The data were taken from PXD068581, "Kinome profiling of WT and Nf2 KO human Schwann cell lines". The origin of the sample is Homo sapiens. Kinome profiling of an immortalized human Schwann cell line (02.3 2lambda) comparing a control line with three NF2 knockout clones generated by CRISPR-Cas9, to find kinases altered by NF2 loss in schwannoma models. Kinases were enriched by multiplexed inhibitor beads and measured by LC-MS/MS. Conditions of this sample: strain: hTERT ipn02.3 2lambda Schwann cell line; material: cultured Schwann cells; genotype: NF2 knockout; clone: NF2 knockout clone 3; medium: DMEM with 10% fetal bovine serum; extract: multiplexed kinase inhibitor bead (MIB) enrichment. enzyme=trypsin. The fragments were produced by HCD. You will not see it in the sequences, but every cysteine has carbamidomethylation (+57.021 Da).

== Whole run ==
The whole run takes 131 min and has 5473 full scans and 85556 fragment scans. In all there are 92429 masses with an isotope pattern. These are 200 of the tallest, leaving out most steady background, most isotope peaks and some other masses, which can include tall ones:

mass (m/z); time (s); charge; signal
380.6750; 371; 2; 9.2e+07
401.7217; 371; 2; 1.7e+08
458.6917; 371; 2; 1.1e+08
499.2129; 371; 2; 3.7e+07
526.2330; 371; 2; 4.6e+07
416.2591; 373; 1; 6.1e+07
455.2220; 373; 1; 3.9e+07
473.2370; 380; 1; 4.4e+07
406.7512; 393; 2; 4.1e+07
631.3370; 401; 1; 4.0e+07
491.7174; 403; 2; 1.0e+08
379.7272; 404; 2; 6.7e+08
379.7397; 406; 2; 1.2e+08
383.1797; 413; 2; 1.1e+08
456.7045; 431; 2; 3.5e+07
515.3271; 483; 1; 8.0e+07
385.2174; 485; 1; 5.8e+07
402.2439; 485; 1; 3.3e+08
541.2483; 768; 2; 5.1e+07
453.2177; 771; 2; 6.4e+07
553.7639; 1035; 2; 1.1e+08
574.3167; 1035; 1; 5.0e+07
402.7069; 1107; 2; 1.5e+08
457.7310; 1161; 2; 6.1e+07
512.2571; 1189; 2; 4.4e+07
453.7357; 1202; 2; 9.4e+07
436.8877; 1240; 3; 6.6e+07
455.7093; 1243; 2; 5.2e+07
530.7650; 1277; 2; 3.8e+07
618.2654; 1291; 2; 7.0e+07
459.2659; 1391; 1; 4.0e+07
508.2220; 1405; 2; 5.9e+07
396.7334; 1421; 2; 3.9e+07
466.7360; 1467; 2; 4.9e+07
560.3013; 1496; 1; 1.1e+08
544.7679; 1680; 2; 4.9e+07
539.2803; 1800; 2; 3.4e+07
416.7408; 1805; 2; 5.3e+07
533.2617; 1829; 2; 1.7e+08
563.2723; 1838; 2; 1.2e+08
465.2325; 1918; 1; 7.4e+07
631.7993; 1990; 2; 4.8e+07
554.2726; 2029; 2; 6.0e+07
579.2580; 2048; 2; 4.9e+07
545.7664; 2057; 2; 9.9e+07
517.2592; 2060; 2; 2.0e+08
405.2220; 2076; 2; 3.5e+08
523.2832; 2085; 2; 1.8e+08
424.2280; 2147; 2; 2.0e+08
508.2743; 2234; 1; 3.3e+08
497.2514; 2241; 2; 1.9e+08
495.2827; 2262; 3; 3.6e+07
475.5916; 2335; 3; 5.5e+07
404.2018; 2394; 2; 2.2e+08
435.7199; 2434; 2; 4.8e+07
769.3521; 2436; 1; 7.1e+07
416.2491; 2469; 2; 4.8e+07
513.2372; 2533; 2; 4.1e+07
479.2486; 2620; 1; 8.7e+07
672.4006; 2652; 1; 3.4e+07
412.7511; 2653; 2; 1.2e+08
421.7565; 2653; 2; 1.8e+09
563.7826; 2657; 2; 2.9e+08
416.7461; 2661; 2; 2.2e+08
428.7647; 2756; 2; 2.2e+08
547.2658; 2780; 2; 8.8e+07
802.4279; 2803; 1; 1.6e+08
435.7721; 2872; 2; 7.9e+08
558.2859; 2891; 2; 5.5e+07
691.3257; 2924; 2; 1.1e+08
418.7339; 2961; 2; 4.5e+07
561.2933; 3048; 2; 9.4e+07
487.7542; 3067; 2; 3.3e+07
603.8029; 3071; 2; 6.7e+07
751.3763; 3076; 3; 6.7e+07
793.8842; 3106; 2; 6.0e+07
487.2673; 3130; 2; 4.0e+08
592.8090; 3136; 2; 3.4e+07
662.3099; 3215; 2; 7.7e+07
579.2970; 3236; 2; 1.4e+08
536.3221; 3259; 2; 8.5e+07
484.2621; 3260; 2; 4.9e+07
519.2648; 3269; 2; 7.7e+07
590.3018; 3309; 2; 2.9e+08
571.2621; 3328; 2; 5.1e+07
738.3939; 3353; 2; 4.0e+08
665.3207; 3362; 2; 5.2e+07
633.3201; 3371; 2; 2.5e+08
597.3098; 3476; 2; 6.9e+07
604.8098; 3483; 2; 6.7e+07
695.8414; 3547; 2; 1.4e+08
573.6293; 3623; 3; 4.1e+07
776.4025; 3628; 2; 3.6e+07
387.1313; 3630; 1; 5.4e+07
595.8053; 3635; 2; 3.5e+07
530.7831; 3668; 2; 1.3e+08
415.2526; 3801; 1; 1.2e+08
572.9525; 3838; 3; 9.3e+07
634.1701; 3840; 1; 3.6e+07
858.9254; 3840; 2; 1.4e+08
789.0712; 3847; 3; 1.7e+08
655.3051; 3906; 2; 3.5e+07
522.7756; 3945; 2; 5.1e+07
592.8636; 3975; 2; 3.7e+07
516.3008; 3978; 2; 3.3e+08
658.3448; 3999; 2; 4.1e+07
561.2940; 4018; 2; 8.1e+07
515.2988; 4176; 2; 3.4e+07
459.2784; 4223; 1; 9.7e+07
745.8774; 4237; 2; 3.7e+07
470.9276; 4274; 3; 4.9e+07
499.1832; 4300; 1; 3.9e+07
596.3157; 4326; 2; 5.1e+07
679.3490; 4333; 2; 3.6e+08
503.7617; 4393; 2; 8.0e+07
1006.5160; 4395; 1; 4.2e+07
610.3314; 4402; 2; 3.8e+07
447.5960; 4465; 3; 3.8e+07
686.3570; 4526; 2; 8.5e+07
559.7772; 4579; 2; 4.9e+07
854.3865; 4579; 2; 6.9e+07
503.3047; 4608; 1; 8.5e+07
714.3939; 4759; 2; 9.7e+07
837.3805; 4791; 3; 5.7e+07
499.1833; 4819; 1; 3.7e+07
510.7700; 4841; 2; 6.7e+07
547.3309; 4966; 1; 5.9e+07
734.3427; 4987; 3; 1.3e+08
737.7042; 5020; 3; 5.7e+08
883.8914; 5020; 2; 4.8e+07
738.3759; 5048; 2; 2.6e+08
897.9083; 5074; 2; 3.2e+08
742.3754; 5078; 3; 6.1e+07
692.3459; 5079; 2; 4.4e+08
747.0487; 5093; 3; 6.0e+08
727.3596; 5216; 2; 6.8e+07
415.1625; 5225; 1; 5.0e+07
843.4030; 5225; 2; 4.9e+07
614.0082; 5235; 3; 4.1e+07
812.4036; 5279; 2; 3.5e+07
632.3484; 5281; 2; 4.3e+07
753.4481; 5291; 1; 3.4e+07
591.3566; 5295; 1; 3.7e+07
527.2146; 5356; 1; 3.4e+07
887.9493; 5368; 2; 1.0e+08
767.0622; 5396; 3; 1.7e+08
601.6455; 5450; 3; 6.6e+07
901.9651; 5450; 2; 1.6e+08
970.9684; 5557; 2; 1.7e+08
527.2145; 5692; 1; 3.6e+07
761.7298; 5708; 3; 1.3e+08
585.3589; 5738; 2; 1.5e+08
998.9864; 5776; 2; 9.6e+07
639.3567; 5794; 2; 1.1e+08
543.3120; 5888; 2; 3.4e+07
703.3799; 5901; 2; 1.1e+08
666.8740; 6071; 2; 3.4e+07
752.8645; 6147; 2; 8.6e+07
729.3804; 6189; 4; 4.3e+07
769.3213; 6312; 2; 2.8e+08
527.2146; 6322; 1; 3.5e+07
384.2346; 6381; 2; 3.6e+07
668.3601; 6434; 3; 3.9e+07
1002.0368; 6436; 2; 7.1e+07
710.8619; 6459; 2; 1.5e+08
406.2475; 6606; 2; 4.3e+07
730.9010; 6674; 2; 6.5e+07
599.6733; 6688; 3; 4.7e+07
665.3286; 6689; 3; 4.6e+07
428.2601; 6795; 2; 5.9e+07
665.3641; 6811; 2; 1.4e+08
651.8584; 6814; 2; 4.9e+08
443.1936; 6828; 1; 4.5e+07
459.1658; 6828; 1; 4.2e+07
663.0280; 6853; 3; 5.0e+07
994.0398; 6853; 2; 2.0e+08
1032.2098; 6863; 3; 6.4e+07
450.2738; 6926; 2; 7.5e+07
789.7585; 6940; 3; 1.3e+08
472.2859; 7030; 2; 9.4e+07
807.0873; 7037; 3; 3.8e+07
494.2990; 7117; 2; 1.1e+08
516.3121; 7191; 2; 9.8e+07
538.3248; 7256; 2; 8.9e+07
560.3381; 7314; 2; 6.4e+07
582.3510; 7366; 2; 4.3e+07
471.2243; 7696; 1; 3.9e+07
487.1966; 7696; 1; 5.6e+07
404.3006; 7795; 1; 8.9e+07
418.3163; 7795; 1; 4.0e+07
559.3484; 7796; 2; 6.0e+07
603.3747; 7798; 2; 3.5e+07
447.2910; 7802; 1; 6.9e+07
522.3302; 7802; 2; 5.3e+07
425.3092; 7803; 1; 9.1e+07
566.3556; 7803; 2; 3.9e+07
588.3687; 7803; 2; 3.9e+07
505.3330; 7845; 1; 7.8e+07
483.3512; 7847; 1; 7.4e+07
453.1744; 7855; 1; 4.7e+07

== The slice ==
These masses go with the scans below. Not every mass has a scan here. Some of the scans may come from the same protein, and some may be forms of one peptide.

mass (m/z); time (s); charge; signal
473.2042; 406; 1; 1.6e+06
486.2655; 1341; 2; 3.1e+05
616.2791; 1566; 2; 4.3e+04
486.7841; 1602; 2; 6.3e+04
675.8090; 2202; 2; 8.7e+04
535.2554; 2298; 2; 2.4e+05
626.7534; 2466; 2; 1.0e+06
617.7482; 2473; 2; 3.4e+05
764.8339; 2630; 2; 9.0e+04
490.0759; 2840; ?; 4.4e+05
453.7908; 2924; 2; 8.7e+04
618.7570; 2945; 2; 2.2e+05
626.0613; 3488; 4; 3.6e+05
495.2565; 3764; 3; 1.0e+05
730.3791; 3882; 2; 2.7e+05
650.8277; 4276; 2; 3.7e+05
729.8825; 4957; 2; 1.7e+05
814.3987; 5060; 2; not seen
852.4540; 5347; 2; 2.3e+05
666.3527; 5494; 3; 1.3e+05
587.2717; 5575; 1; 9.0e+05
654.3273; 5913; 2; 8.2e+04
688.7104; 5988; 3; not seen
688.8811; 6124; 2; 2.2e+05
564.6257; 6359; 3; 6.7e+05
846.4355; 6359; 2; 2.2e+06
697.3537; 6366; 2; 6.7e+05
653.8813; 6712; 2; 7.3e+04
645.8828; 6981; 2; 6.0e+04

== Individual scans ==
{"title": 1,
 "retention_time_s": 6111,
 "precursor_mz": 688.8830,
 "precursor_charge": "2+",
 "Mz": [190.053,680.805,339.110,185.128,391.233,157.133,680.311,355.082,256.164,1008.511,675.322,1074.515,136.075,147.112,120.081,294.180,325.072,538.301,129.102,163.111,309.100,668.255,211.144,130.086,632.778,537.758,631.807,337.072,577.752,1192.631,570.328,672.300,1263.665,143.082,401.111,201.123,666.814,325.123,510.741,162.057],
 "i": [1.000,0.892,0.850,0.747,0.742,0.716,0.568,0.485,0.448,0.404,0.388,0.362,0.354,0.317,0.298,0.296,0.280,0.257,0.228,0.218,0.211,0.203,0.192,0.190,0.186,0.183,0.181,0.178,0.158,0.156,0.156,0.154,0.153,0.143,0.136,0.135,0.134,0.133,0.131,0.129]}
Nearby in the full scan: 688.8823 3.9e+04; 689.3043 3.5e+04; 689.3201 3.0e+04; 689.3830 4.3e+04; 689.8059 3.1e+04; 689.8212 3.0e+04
Peak assignments: 147.112 y1 +K, 294.180 y2 +F, 391.233 y3 +P, 538.301 y4 +F, 1008.511 y9, 1192.631 y11 +AI, 1263.665 y12 +A, 185.128 b2 +IA, 256.164 b3 +A, 129.102 y1-H2O, 130.086 y1-NH3, 157.133 a2, 120.081 imm(F)
Plausible peptides:
- IAAIDNGLAFPFK [99%]
From: Phosphatidylinositol 4-kinase type 2-beta (PI4K2B, Q8TCG2)

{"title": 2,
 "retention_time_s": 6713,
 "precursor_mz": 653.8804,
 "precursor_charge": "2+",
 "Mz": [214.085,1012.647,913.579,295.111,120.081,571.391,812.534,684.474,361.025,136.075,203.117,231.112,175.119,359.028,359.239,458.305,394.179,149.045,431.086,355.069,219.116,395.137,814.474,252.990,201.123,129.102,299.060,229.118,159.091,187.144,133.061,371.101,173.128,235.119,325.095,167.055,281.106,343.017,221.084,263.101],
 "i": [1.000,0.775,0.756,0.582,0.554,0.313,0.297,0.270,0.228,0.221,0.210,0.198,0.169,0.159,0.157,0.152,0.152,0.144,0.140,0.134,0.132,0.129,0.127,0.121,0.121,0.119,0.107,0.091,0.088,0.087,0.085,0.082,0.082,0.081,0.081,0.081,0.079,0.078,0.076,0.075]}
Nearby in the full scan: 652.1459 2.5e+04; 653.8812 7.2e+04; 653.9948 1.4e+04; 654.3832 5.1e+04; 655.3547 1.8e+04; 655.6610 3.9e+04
Peak assignments: 175.119 y1 +R, 359.239 y3 +AL, 458.305 y4 +V, 571.391 y5 +L, 684.474 y6 +I, 812.534 y7 +Q, 913.579 y8 +T, 1012.647 y9 +V, 295.111 b2 +FM(+15.99), 394.179 b3 +V, 231.112 b2-CH4SO, 173.128 int. VT-CO, 201.123 int. VT, 120.081 imm(F)
Plausible peptides:
- FM(+15.99)VTQILVALR [99%]
From: Serine/threonine-protein kinase D3 (PRKD3, O94806)

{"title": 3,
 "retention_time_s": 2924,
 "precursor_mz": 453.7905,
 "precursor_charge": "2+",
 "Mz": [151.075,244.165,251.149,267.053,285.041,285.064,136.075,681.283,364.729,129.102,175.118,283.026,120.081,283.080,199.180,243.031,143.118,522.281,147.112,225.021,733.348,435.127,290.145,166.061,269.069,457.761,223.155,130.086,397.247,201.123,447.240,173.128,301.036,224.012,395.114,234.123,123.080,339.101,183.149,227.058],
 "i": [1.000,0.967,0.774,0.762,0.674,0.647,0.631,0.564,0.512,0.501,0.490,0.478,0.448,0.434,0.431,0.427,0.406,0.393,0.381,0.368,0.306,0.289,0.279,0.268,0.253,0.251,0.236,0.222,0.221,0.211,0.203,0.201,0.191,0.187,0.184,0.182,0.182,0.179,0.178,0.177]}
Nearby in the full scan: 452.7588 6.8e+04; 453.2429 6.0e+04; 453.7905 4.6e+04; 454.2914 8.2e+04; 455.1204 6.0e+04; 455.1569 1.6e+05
Peak assignments: 147.112 y1 +K, 244.165 y2 +P, 397.247 y7 2+, 251.149 b2 +LH, 129.102 y1-H2O, 130.086 y1-NH3, 223.155 a2
Plausible peptides:
- LHLSIVPK [99%]
From: Phosphatidylinositol 4-kinase type 2-beta (PI4K2B, Q8TCG2)

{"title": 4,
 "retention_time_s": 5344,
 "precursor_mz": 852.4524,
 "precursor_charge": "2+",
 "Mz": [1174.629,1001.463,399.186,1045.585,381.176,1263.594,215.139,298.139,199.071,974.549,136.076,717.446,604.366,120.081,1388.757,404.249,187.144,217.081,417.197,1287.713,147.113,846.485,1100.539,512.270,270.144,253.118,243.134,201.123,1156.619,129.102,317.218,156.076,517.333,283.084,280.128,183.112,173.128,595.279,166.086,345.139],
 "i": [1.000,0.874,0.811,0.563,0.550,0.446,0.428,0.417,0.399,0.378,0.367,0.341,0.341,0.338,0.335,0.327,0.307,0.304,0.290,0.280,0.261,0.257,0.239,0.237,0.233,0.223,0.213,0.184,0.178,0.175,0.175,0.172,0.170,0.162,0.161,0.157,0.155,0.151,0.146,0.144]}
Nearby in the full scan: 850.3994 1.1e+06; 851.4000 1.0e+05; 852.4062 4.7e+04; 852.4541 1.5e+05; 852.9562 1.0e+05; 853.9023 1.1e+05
Peak assignments: 147.113 y1 +K, 317.218 y3 +AV, 404.249 y4 +S, 517.333 y5 +L, 604.366 y6 +S, 717.446 y7 +L, 846.485 y8 +E, 974.549 y9 +Q, 1045.585 y10 +A, 1174.629 y11 +E, 1287.713 y12 +I, 1388.757 y13 +T, 217.081 b2 +ES, 417.197 b4 +VT, 1100.539 b10, 129.102 y1-H2O, 1156.619 y11-H2O, 199.071 b2-H2O, 298.139 b3-H2O, 399.186 b4-H2O, 512.270 b5-H2O, 173.128 int. VT-CO, 183.112 int. VT-H2O, 187.144 int. TI-CO, 201.123 int. VT, 215.139 int. TI, 243.134 int. IE
Plausible peptides:
- ESVTIEAQELSLSAVK [99%]
From: Serine/threonine-protein kinase D3 (PRKD3, O94806)

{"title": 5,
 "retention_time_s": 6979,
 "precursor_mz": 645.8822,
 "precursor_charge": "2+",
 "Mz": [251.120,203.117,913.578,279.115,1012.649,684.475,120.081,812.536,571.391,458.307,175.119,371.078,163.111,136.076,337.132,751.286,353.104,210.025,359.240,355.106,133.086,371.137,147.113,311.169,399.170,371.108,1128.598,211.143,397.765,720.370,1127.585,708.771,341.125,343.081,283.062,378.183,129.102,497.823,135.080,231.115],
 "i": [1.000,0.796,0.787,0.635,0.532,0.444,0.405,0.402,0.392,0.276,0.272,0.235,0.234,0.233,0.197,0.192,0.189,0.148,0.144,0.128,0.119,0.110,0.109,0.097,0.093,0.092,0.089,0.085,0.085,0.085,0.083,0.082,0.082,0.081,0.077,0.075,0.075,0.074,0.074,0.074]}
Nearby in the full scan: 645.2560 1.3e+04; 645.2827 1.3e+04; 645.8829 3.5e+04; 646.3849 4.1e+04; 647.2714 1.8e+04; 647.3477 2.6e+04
Against scan 2, the neutral mass is about 16.00 Da lighter. Shared peaks include that scan's y1, y3, y4, y5, y6, y7, y8 and y9. Shifted by that mass: that scan's b2 to 279.115, b3 to 378.183.
Peak assignments: 175.119 y1 +R, 359.240 y3 +AL, 458.307 y4 +V, 571.391 y5 +L, 684.475 y6 +I, 812.536 y7 +Q, 913.578 y8 +T, 1012.649 y9 +V, 279.115 b2 +FM, 378.183 b3 +V, 720.370 b6 +TQI, 497.823 y9-H2O 2+, 251.120 a2, 231.115 int. MV, 120.081 imm(F)
Plausible peptides:
- FMVTQILVALR [99%]
From: Serine/threonine-protein kinase D3 (PRKD3, O94806)

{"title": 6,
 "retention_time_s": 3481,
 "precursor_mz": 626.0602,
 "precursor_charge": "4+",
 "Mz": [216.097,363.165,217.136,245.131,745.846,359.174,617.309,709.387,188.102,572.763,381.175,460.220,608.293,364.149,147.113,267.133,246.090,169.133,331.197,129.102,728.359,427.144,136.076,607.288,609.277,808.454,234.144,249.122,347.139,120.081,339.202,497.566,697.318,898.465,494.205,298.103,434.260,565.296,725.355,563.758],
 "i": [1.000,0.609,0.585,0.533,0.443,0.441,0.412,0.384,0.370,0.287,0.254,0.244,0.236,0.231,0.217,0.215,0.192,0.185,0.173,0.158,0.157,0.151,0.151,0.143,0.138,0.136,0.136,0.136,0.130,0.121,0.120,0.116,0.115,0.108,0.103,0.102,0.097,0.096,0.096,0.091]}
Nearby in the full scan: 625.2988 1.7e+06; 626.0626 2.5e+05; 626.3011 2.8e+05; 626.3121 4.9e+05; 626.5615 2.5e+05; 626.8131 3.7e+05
Peak assignments: 147.113 y1 +K, 234.144 y2 +S, 331.197 y3 +P, 725.355 y6 +HQE, 697.318 y12 2+, 745.846 y13 2+ +P, 497.566 y13 3+, 339.202 b3 +PLQ, 565.296 b5 +PE, 728.359 b6 +Y, 898.465 b8 +VA, 129.102 y1-H2O, 136.076 imm(Y)
Plausible peptides:
- PLQPEYVALPSEESHVHQEPSK [90%]
From: Serine/threonine-protein kinase D3 (PRKD3, O94806)

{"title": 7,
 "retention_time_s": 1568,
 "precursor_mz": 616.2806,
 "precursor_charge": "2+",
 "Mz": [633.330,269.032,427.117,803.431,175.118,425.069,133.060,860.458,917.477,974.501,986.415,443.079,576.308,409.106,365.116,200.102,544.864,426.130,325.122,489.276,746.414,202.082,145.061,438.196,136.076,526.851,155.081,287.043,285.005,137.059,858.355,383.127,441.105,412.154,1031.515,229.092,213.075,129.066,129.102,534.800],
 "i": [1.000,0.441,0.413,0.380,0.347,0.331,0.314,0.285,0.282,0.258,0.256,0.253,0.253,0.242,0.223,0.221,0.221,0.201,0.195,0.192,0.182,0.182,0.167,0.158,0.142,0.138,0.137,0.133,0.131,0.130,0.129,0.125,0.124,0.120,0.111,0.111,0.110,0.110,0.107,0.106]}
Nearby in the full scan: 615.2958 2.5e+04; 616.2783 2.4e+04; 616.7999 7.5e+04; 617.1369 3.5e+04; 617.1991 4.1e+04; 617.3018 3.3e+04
Peak assignments: 133.060 y1 +N, 129.066 b2 +AG, 200.102 b3 +A, 858.355 b9, 986.415 b10 +Q
Plausible peptides:
- AGAVM(+15.99)HSGMQIN [45%]
- AGAVMHSGM(+15.99)QIN [30%]
- something else [25%]
From: Isoform ZAKbeta of Mitogen-activated protein kinase kinase kinase 20 (MAP3K20, Q9NYL2-2), if the peptide is right

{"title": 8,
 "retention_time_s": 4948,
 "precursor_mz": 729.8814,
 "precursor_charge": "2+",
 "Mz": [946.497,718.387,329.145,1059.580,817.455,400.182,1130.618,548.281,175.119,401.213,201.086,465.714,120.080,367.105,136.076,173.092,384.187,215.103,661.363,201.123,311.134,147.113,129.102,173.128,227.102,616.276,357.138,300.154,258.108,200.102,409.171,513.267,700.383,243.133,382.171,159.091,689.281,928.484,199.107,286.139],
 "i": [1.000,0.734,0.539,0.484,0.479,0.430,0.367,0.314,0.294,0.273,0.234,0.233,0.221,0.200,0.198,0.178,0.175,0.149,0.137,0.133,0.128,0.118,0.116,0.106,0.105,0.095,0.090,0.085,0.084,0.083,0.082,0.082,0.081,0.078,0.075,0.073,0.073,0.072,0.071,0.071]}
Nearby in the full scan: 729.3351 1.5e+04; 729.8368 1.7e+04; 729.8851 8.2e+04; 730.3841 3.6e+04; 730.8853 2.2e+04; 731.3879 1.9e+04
Peak assignments: 175.119 y1 +R, 401.213 y3 +PE, 548.281 y4 +F, 661.363 y5 +I, 718.387 y6 +G, 817.455 y7 +V, 946.497 y8 +E, 1059.580 y9 +I, 1130.618 y10 +A, 201.086 b2 +AE, 329.145 b3 +Q, 400.182 b4 +A, 513.267 b5 +I, 384.187 y3-NH3, 928.484 y8-H2O, 311.134 b3-H2O, 382.171 b4-H2O, 173.092 a2, 199.107 int. PE-CO, 200.102 int. QA, 227.102 int. PE, 243.133 int. IE, 258.108 int. EQ, 286.139 int. EVG, 120.080 imm(F)
Plausible peptides:
- AEQAIEVGIFPER [99%]
From: Phosphatidylinositol 4-kinase type 2-beta (PI4K2B, Q8TCG2)

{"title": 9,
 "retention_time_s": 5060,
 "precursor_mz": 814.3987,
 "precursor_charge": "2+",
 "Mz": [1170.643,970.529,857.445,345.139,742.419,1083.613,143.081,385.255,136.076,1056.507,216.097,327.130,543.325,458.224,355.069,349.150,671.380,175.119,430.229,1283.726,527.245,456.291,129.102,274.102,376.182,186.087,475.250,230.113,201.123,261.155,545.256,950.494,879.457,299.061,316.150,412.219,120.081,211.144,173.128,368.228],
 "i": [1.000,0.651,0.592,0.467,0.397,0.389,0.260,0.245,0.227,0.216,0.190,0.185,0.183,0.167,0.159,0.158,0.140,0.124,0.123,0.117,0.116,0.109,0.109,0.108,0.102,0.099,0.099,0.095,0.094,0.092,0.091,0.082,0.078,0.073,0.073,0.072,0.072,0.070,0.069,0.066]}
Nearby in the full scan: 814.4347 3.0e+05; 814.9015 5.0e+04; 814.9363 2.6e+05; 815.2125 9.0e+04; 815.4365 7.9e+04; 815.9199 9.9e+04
Peak assignments: 261.155 y2 +NK, 376.182 y3 +D, 475.250 y4 +V, 879.457 y8, 950.494 y9 +A, 186.087 b2 +QG, 349.150 b3 +Y, 129.102 y1-H2O, 458.224 y4-NH3, 136.076 imm(Y)
Plausible peptides:
- QGYLSEAGAYLVDNK [90%]
From: Phosphatidylinositol 4-kinase type 2-beta (PI4K2B, Q8TCG2)

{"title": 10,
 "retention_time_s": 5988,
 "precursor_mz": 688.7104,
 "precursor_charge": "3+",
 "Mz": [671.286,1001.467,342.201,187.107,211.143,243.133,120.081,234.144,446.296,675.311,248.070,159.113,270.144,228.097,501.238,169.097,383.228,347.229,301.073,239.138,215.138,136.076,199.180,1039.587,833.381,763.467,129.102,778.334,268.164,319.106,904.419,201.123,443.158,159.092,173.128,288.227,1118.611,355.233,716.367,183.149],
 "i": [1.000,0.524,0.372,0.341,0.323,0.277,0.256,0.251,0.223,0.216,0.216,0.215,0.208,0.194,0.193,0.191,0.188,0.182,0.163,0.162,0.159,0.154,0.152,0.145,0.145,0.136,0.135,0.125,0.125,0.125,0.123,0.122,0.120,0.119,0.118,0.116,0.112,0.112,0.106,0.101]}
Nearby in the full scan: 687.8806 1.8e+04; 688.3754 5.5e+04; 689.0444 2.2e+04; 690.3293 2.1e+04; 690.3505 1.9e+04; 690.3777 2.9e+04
Peak assignments: 675.311 y6, 833.381 y8 +AS, 904.419 y9 +A, 1001.467 y10 +P, 501.238 y10 2+, 187.107 b2 +SV, 129.102 y1-H2O, 169.097 b2-H2O, 159.113 a2, 268.164 int. PAV, 270.144 int. PTA, 383.228 int. LPTA
Plausible peptides:
- SVLPTAIPAVLPAASPCSSPK as its M+1 isotope [90%]
From: Serine/threonine-protein kinase D3 (PRKD3, O94806)

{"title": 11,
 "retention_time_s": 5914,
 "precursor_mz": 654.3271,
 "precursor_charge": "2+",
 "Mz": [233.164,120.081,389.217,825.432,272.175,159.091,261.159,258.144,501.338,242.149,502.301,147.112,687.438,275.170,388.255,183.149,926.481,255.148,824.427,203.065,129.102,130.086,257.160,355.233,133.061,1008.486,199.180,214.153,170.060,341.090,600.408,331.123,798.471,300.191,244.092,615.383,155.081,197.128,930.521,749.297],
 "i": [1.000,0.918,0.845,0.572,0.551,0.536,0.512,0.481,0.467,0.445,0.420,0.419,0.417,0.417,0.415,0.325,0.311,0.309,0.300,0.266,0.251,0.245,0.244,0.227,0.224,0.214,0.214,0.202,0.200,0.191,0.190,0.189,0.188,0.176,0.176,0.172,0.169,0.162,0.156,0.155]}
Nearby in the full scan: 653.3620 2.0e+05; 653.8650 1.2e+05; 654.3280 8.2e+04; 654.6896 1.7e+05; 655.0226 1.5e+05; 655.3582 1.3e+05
Peak assignments: 147.112 y1 +K, 1008.486 y8, 129.102 y1-H2O, 130.086 y1-NH3, 272.175 a2, 120.081 imm(F), 159.091 imm(W)
Plausible peptides:
- WIDDEEFLIK [60%]
- something else [40%]
From: Phosphatidylinositol 4-kinase type 2-beta (PI4K2B, Q8TCG2), if the peptide is right
Apparently also in the isolation window: FIQLLSDQSDQSVLIQK [z=3] - 261.159 b2, 275.170 y2, 388.255 y3, 389.217 b3, 501.338 y4, 502.301 b4, 600.408 y5, 615.383 b5, 687.438 y6, 930.521 y8

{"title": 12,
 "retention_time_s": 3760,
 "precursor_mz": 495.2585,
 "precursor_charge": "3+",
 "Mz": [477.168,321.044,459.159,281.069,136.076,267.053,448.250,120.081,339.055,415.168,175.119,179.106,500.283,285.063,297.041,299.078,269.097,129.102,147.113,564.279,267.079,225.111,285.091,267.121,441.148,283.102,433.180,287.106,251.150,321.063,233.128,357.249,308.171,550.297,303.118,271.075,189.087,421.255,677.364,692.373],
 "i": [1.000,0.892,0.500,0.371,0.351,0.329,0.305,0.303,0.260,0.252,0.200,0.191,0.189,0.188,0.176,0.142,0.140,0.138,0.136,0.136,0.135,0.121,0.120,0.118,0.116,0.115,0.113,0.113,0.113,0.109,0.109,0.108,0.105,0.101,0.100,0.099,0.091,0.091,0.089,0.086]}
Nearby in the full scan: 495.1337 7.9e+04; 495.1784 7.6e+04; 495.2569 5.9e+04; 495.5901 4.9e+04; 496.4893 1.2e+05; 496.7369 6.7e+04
Peak assignments: 175.119 y1 +R, 564.279 y4 +ELM(+15.99), 677.364 y5 +L, 251.150 b2 +IH, 308.171 b3 +G, 421.255 b4 +L, 550.297 b5 +E, 500.283 y4-CH4SO
Plausible peptides:
- IHGLEQELELM(+15.99)R [90%]
From: 5-azacytidine-induced protein 2 (AZI2, Q9H6S1)

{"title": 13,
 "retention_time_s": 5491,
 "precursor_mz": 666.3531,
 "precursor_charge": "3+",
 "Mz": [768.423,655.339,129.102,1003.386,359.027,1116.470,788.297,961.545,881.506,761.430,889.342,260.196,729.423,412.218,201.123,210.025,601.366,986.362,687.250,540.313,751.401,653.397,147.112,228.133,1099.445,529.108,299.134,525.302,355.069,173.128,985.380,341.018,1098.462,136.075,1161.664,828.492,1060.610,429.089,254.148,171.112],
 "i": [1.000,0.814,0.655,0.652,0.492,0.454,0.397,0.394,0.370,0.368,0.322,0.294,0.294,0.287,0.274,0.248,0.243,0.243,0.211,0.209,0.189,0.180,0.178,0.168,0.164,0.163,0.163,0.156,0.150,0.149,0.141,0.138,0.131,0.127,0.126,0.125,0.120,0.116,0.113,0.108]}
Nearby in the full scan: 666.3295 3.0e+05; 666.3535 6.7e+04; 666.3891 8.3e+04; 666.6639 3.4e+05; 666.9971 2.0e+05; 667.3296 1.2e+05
Peak assignments: 601.366 y5, 729.423 y6 +Q, 828.492 y7 +V
Plausible peptides:
- EM(+15.99)SNLHLVTQVQAELLR [60%]
- something else [40%]
From: 5-azacytidine-induced protein 2 (AZI2, Q9H6S1), if the peptide is right

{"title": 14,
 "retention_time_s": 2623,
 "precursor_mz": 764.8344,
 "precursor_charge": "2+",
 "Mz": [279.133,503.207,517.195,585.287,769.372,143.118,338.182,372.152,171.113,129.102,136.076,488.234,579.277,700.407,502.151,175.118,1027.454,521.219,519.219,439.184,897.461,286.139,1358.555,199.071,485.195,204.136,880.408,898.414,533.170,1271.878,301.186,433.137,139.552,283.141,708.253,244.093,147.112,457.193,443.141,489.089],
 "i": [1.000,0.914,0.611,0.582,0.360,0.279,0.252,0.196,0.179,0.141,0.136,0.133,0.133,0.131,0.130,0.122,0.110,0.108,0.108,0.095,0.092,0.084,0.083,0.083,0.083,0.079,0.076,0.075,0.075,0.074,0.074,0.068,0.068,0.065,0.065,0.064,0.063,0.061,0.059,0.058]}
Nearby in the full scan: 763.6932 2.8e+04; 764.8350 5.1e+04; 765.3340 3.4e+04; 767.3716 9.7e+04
Peak assignments: 147.112 y1 +K, 488.234 y4 +PED, 585.287 y5 +P, 769.372 y7 +PS, 898.414 y8 +E, 1027.454 y9 +E, 1358.555 y12 +DDT, 171.113 b2 +GL, 286.139 b3 +D, 129.102 y1-H2O, 880.408 y8-H2O, 143.118 a2, 439.184 int. PPED, 457.193 int. TEEP
Plausible peptides:
- GLDDTEEPSPPEDK [99%]
From: Serine/threonine-protein kinase D3 (PRKD3, O94806)

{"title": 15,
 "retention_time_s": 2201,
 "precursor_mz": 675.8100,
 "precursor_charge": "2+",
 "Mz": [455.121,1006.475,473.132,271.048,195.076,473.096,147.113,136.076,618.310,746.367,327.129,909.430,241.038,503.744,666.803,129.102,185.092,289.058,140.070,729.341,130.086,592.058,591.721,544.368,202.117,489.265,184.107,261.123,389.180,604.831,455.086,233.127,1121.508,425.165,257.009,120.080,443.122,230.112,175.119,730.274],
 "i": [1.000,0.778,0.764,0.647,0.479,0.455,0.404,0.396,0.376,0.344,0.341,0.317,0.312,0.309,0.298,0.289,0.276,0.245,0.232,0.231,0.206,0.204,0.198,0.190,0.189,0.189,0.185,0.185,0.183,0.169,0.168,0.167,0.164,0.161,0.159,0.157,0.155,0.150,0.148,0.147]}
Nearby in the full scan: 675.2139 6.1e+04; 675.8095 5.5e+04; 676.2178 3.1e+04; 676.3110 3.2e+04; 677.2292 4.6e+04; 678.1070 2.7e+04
Peak assignments: 147.113 y1 +K, 489.265 y4 +DNL, 618.310 y5 +E, 746.367 y6 +Q, 909.430 y7 +Y, 1006.475 y8 +P, 503.744 y8 2+, 1121.508 y9 +D, 230.112 b2 +QT, 129.102 y1-H2O, 130.086 y1-NH3, 729.341 y6-NH3, 327.129 b3-H2O, 425.165 b4-NH3, 202.117 a2, 666.803 precursor-H2O 2+, 233.127 int. PY-CO, 261.123 int. PY, 389.180 int. PYQ, 136.076 imm(Y)
Plausible peptides:
- QTDPYQEDNLK [99%]
From: 5-azacytidine-induced protein 2 (AZI2, Q9H6S1)

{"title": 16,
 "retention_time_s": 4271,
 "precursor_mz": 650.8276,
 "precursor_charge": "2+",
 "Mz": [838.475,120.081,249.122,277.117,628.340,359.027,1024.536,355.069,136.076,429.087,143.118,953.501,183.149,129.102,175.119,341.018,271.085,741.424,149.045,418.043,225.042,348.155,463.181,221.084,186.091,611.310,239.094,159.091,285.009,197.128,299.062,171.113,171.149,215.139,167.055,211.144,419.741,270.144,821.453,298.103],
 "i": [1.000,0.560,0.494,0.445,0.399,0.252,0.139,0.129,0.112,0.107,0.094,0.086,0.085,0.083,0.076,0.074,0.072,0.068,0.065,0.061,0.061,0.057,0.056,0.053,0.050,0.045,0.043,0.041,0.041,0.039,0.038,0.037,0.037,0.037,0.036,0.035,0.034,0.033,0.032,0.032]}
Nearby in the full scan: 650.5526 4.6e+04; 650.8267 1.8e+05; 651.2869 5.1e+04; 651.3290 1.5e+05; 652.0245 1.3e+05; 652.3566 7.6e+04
Peak assignments: 175.119 y1 +R, 628.340 y5, 741.424 y6 +L, 838.475 y7 +P, 419.741 y7 2+, 953.501 y8 +D, 1024.536 y9 +A, 277.117 b2 +FE, 348.155 b3 +A, 463.181 b4 +D, 611.310 y5-NH3, 821.453 y7-NH3, 249.122 a2, 183.149 int. PL-CO, 211.144 int. PL, 120.081 imm(F)
Plausible peptides:
- FEADPLPENIR [99%]
From: Phosphatidylinositol 4-kinase type 2-beta (PI4K2B, Q8TCG2)

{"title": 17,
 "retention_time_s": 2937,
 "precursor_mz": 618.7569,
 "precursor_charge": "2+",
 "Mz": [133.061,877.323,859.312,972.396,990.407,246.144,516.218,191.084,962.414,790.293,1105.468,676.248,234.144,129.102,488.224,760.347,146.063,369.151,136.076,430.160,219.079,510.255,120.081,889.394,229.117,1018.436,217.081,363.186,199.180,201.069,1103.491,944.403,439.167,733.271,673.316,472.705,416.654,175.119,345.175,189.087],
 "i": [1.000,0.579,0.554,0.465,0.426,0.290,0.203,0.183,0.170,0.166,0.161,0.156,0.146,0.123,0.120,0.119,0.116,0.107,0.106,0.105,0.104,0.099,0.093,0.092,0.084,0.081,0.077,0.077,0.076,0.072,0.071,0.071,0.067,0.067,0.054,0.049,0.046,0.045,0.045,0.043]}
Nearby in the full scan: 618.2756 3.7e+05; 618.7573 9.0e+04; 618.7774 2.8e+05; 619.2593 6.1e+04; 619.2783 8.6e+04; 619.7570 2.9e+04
Peak assignments: 234.144 y2 +SK, 363.186 y3 +E, 510.255 y4 +F, 673.316 y5 +Y, 760.347 y6 +S, 889.394 y7 +E, 1018.436 y8 +E, 1105.468 y9 +S, 219.079 b2 +MS, 129.102 y1-H2O, 345.175 y3-H2O, 201.069 b2-H2O, 191.084 a2, 120.081 imm(F), 136.076 imm(Y)
Plausible peptides:
- MSEESYFESK [99%]
From: Isoform ZAKbeta of Mitogen-activated protein kinase kinase kinase 20 (MAP3K20, Q9NYL2-2)

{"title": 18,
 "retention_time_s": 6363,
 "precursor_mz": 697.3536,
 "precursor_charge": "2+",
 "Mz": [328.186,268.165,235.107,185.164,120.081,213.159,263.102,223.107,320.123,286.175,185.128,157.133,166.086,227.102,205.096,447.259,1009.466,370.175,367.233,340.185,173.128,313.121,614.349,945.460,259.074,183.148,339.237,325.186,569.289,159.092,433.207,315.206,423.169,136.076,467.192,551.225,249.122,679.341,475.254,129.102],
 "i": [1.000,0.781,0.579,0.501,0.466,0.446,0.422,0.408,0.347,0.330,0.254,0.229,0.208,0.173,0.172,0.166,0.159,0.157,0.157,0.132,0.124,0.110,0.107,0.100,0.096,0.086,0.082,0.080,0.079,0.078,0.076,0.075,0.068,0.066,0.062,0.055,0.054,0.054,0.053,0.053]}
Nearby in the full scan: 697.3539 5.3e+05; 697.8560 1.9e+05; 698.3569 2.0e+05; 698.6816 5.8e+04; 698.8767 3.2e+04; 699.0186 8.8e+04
Peak assignments: 166.086 y1 +F, 313.121 y2 +M(+15.99), 1009.466 y8, 185.128 b2 +AL, 286.175 b3 +T, 249.122 y2-CH4SO, 423.169 y3-H2O, 551.225 y4-H2O, 945.460 y8-CH4SO, 268.165 b3-H2O, 367.233 b4-H2O, 157.133 a2, 340.185 int. PEL, 569.289 int. PELTQ, 120.081 imm(F)
Plausible peptides:
- ALTVPELTQQM(+15.99)F [90%]
From: Tubulin beta-4B chain (TUBB4B, P68371) (or a close relative)

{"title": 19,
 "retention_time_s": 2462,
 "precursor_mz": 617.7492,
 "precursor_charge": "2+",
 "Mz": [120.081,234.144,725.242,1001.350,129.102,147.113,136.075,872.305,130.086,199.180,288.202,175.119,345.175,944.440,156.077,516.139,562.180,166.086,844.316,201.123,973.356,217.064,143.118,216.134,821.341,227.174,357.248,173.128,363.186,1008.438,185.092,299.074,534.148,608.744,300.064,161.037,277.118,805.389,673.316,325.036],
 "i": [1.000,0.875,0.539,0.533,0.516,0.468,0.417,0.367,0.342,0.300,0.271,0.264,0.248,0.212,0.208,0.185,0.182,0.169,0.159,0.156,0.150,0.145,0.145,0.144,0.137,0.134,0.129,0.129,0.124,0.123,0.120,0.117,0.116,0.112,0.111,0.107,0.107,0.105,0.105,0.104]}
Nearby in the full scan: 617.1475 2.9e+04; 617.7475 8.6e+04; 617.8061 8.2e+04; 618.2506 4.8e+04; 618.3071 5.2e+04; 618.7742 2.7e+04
Against scan 17, this peptide measures about 2.02 Da lighter. The peaks in common include that scan's y2, y3 and y5. Shifted by that mass: scan 17's b2 to 217.064.
Peak assignments: 147.113 y1 +K, 234.144 y2 +S, 363.186 y3 +E, 673.316 y5 +YF, 217.064 b2 +M(+15.99)S(-18.01), 562.180 b5 +EES, 725.242 b6 +Y, 872.305 b7 +F, 1001.350 b8 +E, 129.102 y1-H2O, 130.086 y1-NH3, 216.134 y2-H2O, 345.175 y3-H2O, 844.316 a7, 973.356 a8, 608.744 precursor-H2O 2+, 277.118 int. FE, 120.081 imm(F), 136.075 imm(Y)
Plausible peptides:
- M(+15.99)S(-18.01)EESYFESK [55%]
- M(+15.99)SEES(-18.01)YFESK [15%]
- M(+15.99)SE(-18.01)ESYFESK [10%]
- M(+15.99)SEE(-18.01)SYFESK [10%]
From: Isoform ZAKbeta of Mitogen-activated protein kinase kinase kinase 20 (MAP3K20, Q9NYL2-2)

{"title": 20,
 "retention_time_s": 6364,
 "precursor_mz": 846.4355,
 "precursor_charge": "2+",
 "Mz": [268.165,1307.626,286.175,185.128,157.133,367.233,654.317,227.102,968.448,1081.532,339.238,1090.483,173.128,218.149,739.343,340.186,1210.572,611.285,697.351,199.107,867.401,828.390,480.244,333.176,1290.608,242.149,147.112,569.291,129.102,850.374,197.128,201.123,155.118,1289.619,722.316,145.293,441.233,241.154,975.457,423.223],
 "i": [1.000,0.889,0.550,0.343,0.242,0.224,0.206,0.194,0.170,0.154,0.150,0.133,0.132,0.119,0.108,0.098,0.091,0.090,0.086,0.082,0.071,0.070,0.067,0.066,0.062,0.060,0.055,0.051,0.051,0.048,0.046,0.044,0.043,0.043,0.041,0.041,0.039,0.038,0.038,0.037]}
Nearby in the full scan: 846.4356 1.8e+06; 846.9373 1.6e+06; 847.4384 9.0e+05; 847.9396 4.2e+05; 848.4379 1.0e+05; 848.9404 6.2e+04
Against scan 18, the neutral mass is about 298.16 Da heavier. Shared peaks include that scan's b2 and b3. Shifted by that mass: that scan's y2 to 611.285 (y5 here), y8 to 1307.626 (y11 here).
Peak assignments: 147.112 y1 +K, 218.149 y2 +A, 333.176 y3 +D, 480.244 y4 +F, 611.285 y5 +M, 739.343 y6 +Q, 867.401 y7 +Q, 968.448 y8 +T, 1081.532 y9 +L, 1210.572 y10 +E, 1307.626 y11 +P, 654.317 y11 2+, 185.128 b2 +AL, 286.175 b3 +T, 129.102 y1-H2O, 201.123 y2-NH3, 722.316 y6-NH3, 850.374 y7-NH3, 1289.619 y11-H2O, 1290.608 y11-NH3, 268.165 b3-H2O, 367.233 b4-H2O, 157.133 a2, 197.128 int. VP, 199.107 int. PE-CO, 227.102 int. PE, 340.186 int. PEL, 441.233 int. PELT, 569.291 int. PELTQ, 697.351 int. PELTQQ
Plausible peptides:
- ALTVPELTQQMFDAK [99%]
From: Tubulin beta-4B chain (TUBB4B, P68371) (or a close relative)

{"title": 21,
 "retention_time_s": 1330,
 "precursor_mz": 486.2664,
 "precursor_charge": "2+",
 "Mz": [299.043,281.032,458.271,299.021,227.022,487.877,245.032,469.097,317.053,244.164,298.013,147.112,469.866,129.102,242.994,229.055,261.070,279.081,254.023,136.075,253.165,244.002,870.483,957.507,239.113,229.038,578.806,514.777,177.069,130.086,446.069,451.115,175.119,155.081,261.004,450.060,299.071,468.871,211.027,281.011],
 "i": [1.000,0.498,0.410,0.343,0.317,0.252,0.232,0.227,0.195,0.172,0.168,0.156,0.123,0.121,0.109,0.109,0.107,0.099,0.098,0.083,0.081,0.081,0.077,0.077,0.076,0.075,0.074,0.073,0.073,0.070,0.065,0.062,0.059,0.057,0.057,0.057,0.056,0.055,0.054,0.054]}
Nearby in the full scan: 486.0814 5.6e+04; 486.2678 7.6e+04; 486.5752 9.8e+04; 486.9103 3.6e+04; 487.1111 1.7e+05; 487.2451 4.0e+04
Peak assignments: 147.112 y1 +K, 244.164 y2 +P, 870.483 y7, 239.113 b2 +TH, 129.102 y1-H2O, 130.086 y1-NH3, 136.075 imm(Y)
Plausible peptides:
- THNLVYPK [70%]
- something else [30%]
From: Serine/threonine-protein kinase D3 (PRKD3, O94806), if the peptide is right

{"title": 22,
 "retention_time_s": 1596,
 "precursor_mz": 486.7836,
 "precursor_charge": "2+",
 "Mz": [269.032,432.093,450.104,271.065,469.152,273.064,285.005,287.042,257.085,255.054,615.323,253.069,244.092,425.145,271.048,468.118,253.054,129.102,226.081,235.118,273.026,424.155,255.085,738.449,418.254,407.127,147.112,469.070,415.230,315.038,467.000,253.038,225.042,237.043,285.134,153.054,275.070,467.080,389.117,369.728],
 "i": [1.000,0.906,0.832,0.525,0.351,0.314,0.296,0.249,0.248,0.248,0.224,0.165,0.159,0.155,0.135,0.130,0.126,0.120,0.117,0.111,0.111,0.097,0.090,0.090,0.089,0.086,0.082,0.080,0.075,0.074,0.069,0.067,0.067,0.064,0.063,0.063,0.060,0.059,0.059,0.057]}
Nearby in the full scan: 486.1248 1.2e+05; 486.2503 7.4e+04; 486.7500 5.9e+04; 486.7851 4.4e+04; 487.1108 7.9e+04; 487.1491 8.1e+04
Peak assignments: 147.112 y1 +K, 415.230 y4 +PNG, 738.449 y7 +PLL, 369.728 y7 2+, 418.254 y8 2+ +P, 235.118 b2 +HP, 129.102 y1-H2O
Plausible peptides:
- HPPLLPNGK [90%]
From: 5-azacytidine-induced protein 2 (AZI2, Q9H6S1)

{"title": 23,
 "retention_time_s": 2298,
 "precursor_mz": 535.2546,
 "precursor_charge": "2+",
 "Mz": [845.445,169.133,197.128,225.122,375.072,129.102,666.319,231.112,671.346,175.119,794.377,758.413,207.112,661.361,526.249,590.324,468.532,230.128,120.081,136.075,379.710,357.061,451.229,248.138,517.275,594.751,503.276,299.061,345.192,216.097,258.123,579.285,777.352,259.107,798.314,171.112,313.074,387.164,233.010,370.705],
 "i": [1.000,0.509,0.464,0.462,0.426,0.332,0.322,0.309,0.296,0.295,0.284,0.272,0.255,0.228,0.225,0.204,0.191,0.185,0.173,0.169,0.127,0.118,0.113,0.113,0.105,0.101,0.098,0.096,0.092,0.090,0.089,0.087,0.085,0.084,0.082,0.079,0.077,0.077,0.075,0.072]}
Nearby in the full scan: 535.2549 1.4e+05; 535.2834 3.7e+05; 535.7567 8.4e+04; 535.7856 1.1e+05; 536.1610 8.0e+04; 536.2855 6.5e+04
Peak assignments: 175.119 y1 +R, 451.229 y3 +FE, 579.285 y4 +Q, 666.319 y5 +S, 794.377 y6 +Q, 777.352 y6-NH3, 258.123 b2-H2O, 259.107 b2-NH3, 387.164 b3-NH3, 248.138 a2, 526.249 precursor-H2O 2+, 120.081 imm(F)
Plausible peptides:
- QFQSQFER [99%]
From: Phosphatidylinositol 4-kinase type 2-beta (PI4K2B, Q8TCG2)

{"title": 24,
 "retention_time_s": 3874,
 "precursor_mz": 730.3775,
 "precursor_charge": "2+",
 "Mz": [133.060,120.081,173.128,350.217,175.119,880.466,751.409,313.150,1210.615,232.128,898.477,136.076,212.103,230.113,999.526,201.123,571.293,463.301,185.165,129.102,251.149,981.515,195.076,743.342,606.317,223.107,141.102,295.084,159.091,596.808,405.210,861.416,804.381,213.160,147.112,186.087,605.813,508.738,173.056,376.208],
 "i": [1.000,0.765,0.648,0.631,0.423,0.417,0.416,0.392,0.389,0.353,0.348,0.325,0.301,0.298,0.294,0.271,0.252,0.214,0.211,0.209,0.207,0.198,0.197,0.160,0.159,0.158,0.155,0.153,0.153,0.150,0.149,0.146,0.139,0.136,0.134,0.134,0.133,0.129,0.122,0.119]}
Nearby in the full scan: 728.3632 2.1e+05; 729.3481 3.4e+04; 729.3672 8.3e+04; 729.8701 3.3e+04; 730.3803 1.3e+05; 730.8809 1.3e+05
Peak assignments: 133.060 y1 +N, 232.128 y2 +V, 213.160 b2 +IV, 350.217 b3 +H, 463.301 b4 +L, 751.409 b7 +SNS, 376.208 b7 2+, 898.477 b8 +F, 999.526 b9 +T, 880.466 b8-H2O, 981.515 b9-H2O, 1210.615 b11-H2O, 605.813 b11-H2O 2+, 185.165 a2, 173.128 int. LS-CO, 201.123 int. LS, 212.103 int. TQ-H2O, 230.113 int. TQ, 251.149 int. HL, 120.081 imm(F), 606.317 b11-H2O 2+ M+1
Plausible peptides:
- IVHLSNSFTQTVN [99%]
From: Phosphatidylinositol 4-kinase type 2-beta (PI4K2B, Q8TCG2)

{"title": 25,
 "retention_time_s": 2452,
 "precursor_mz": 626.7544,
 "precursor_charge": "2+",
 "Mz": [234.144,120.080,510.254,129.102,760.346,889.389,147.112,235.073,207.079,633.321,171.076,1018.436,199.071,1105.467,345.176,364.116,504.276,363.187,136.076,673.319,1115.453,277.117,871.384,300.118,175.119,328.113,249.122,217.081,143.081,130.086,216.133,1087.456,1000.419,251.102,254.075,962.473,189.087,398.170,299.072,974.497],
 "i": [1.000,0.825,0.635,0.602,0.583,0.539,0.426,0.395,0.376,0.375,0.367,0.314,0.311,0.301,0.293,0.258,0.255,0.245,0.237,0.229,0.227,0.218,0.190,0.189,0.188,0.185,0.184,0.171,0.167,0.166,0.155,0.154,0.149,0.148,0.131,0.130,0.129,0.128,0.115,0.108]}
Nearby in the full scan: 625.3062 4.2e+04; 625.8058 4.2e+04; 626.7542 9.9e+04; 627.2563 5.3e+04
Compared with scan 17, the neutral mass is about 16.00 Da heavier. Shared peaks include that scan's y2, y3, y4, y5, y6, y7, y8 and y9. Shifted by that mass: scan 17's b2 to 235.073.
Peak assignments: 147.112 y1 +K, 234.144 y2 +S, 363.187 y3 +E, 510.254 y4 +F, 673.319 y5 +Y, 760.346 y6 +S, 889.389 y7 +E, 1018.436 y8 +E, 1105.467 y9 +S, 235.073 b2 +M(+15.99)S, 364.116 b3 +E, 129.102 y1-H2O, 130.086 y1-NH3, 216.133 y2-H2O, 345.176 y3-H2O, 871.384 y7-H2O, 1000.419 y8-H2O, 1087.456 y9-H2O, 171.076 b2-CH4SO, 300.118 b3-CH4SO, 207.079 a2, 189.087 int. SE-CO, 199.071 int. SE-H2O, 217.081 int. SE, 249.122 int. FE-CO, 251.102 int. SY, 277.117 int. FE, 398.170 int. SYF, 120.080 imm(F), 136.076 imm(Y)
Plausible peptides:
- M(+15.99)SEESYFESK [99%]
From: Isoform ZAKbeta of Mitogen-activated protein kinase kinase kinase 20 (MAP3K20, Q9NYL2-2)

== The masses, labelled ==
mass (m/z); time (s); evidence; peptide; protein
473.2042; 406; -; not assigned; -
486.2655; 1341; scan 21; THNLVYPK (uncertain); PRKD3, if the peptide is right
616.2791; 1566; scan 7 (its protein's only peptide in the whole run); AGAVM(+15.99)HSGMQIN (only a guess); MAP3K20, if the peptide is right (rests on one peptide)
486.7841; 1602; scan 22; HPPLLPNGK; AZI2
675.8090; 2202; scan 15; QTDPYQEDNLK; AZI2
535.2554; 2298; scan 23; QFQSQFER; PI4K2B
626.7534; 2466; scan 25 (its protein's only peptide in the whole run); M(+15.99)SEESYFESK; MAP3K20 (rests on one peptide)
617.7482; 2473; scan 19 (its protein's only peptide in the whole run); M(+15.99)S(-18.01)EESYFESK (site uncertain); MAP3K20 (rests on one peptide)
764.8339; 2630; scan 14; GLDDTEEPSPPEDK; PRKD3
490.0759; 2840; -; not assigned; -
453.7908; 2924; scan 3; LHLSIVPK; PI4K2B
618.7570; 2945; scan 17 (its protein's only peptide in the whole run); MSEESYFESK; MAP3K20 (rests on one peptide)
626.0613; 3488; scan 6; PLQPEYVALPSEESHVHQEPSK; PRKD3
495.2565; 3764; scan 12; IHGLEQELELM(+15.99)R; AZI2
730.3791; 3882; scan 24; IVHLSNSFTQTVN; PI4K2B
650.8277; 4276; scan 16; FEADPLPENIR; PI4K2B
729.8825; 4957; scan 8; AEQAIEVGIFPER; PI4K2B
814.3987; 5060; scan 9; QGYLSEAGAYLVDNK; PI4K2B
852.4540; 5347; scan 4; ESVTIEAQELSLSAVK; PRKD3
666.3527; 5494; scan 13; EM(+15.99)SNLHLVTQVQAELLR (uncertain); AZI2, if the peptide is right
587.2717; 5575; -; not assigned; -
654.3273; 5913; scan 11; WIDDEEFLIK (uncertain); PI4K2B, if the peptide is right
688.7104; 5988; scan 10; SVLPTAIPAVLPAASPCSSPK as its M+1 isotope; PRKD3
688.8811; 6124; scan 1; IAAIDNGLAFPFK; PI4K2B
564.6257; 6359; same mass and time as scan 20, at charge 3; ALTVPELTQQMFDAK; TUBB4B (or a close relative)
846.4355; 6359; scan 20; ALTVPELTQQMFDAK; TUBB4B (or a close relative)
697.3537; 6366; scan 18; ALTVPELTQQM(+15.99)F; TUBB4B (or a close relative)
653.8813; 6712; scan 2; FM(+15.99)VTQILVALR; PRKD3
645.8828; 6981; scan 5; FMVTQILVALR; PRKD3

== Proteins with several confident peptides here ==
- Scans 1, 3, 8, 9, 16, 23 and 24: 7 peptides of Phosphatidylinositol 4-kinase type 2-beta (PI4K2B, Q8TCG2). These scans cover residues 113-125, 184-206, 273-283, 285-292, 340-352 and 460-472 of its 481 residues. Scan 11 may belong here too.
- Scans 2, 4, 5, 6, 10 and 14: 5 peptides of Serine/threonine-protein kinase D3 (PRKD3, O94806). These scans cover residues 13-33, 71-86, 227-248, 356-369 and 678-688 of its 890 residues. Scan 21 may belong here too.
- Scans 12, 15 and 22: 3 peptides of 5-azacytidine-induced protein 2 (AZI2, Q9H6S1). These scans cover residues 169-180, 195-205 and 285-293 of its 392 residues. Scan 13 may belong here too.
- Scans 18 and 20: 2 peptides of Tubulin beta-4B chain (TUBB4B, P68371). These scans cover residues 283-297 of its 445 residues. Each could also come from a close relative.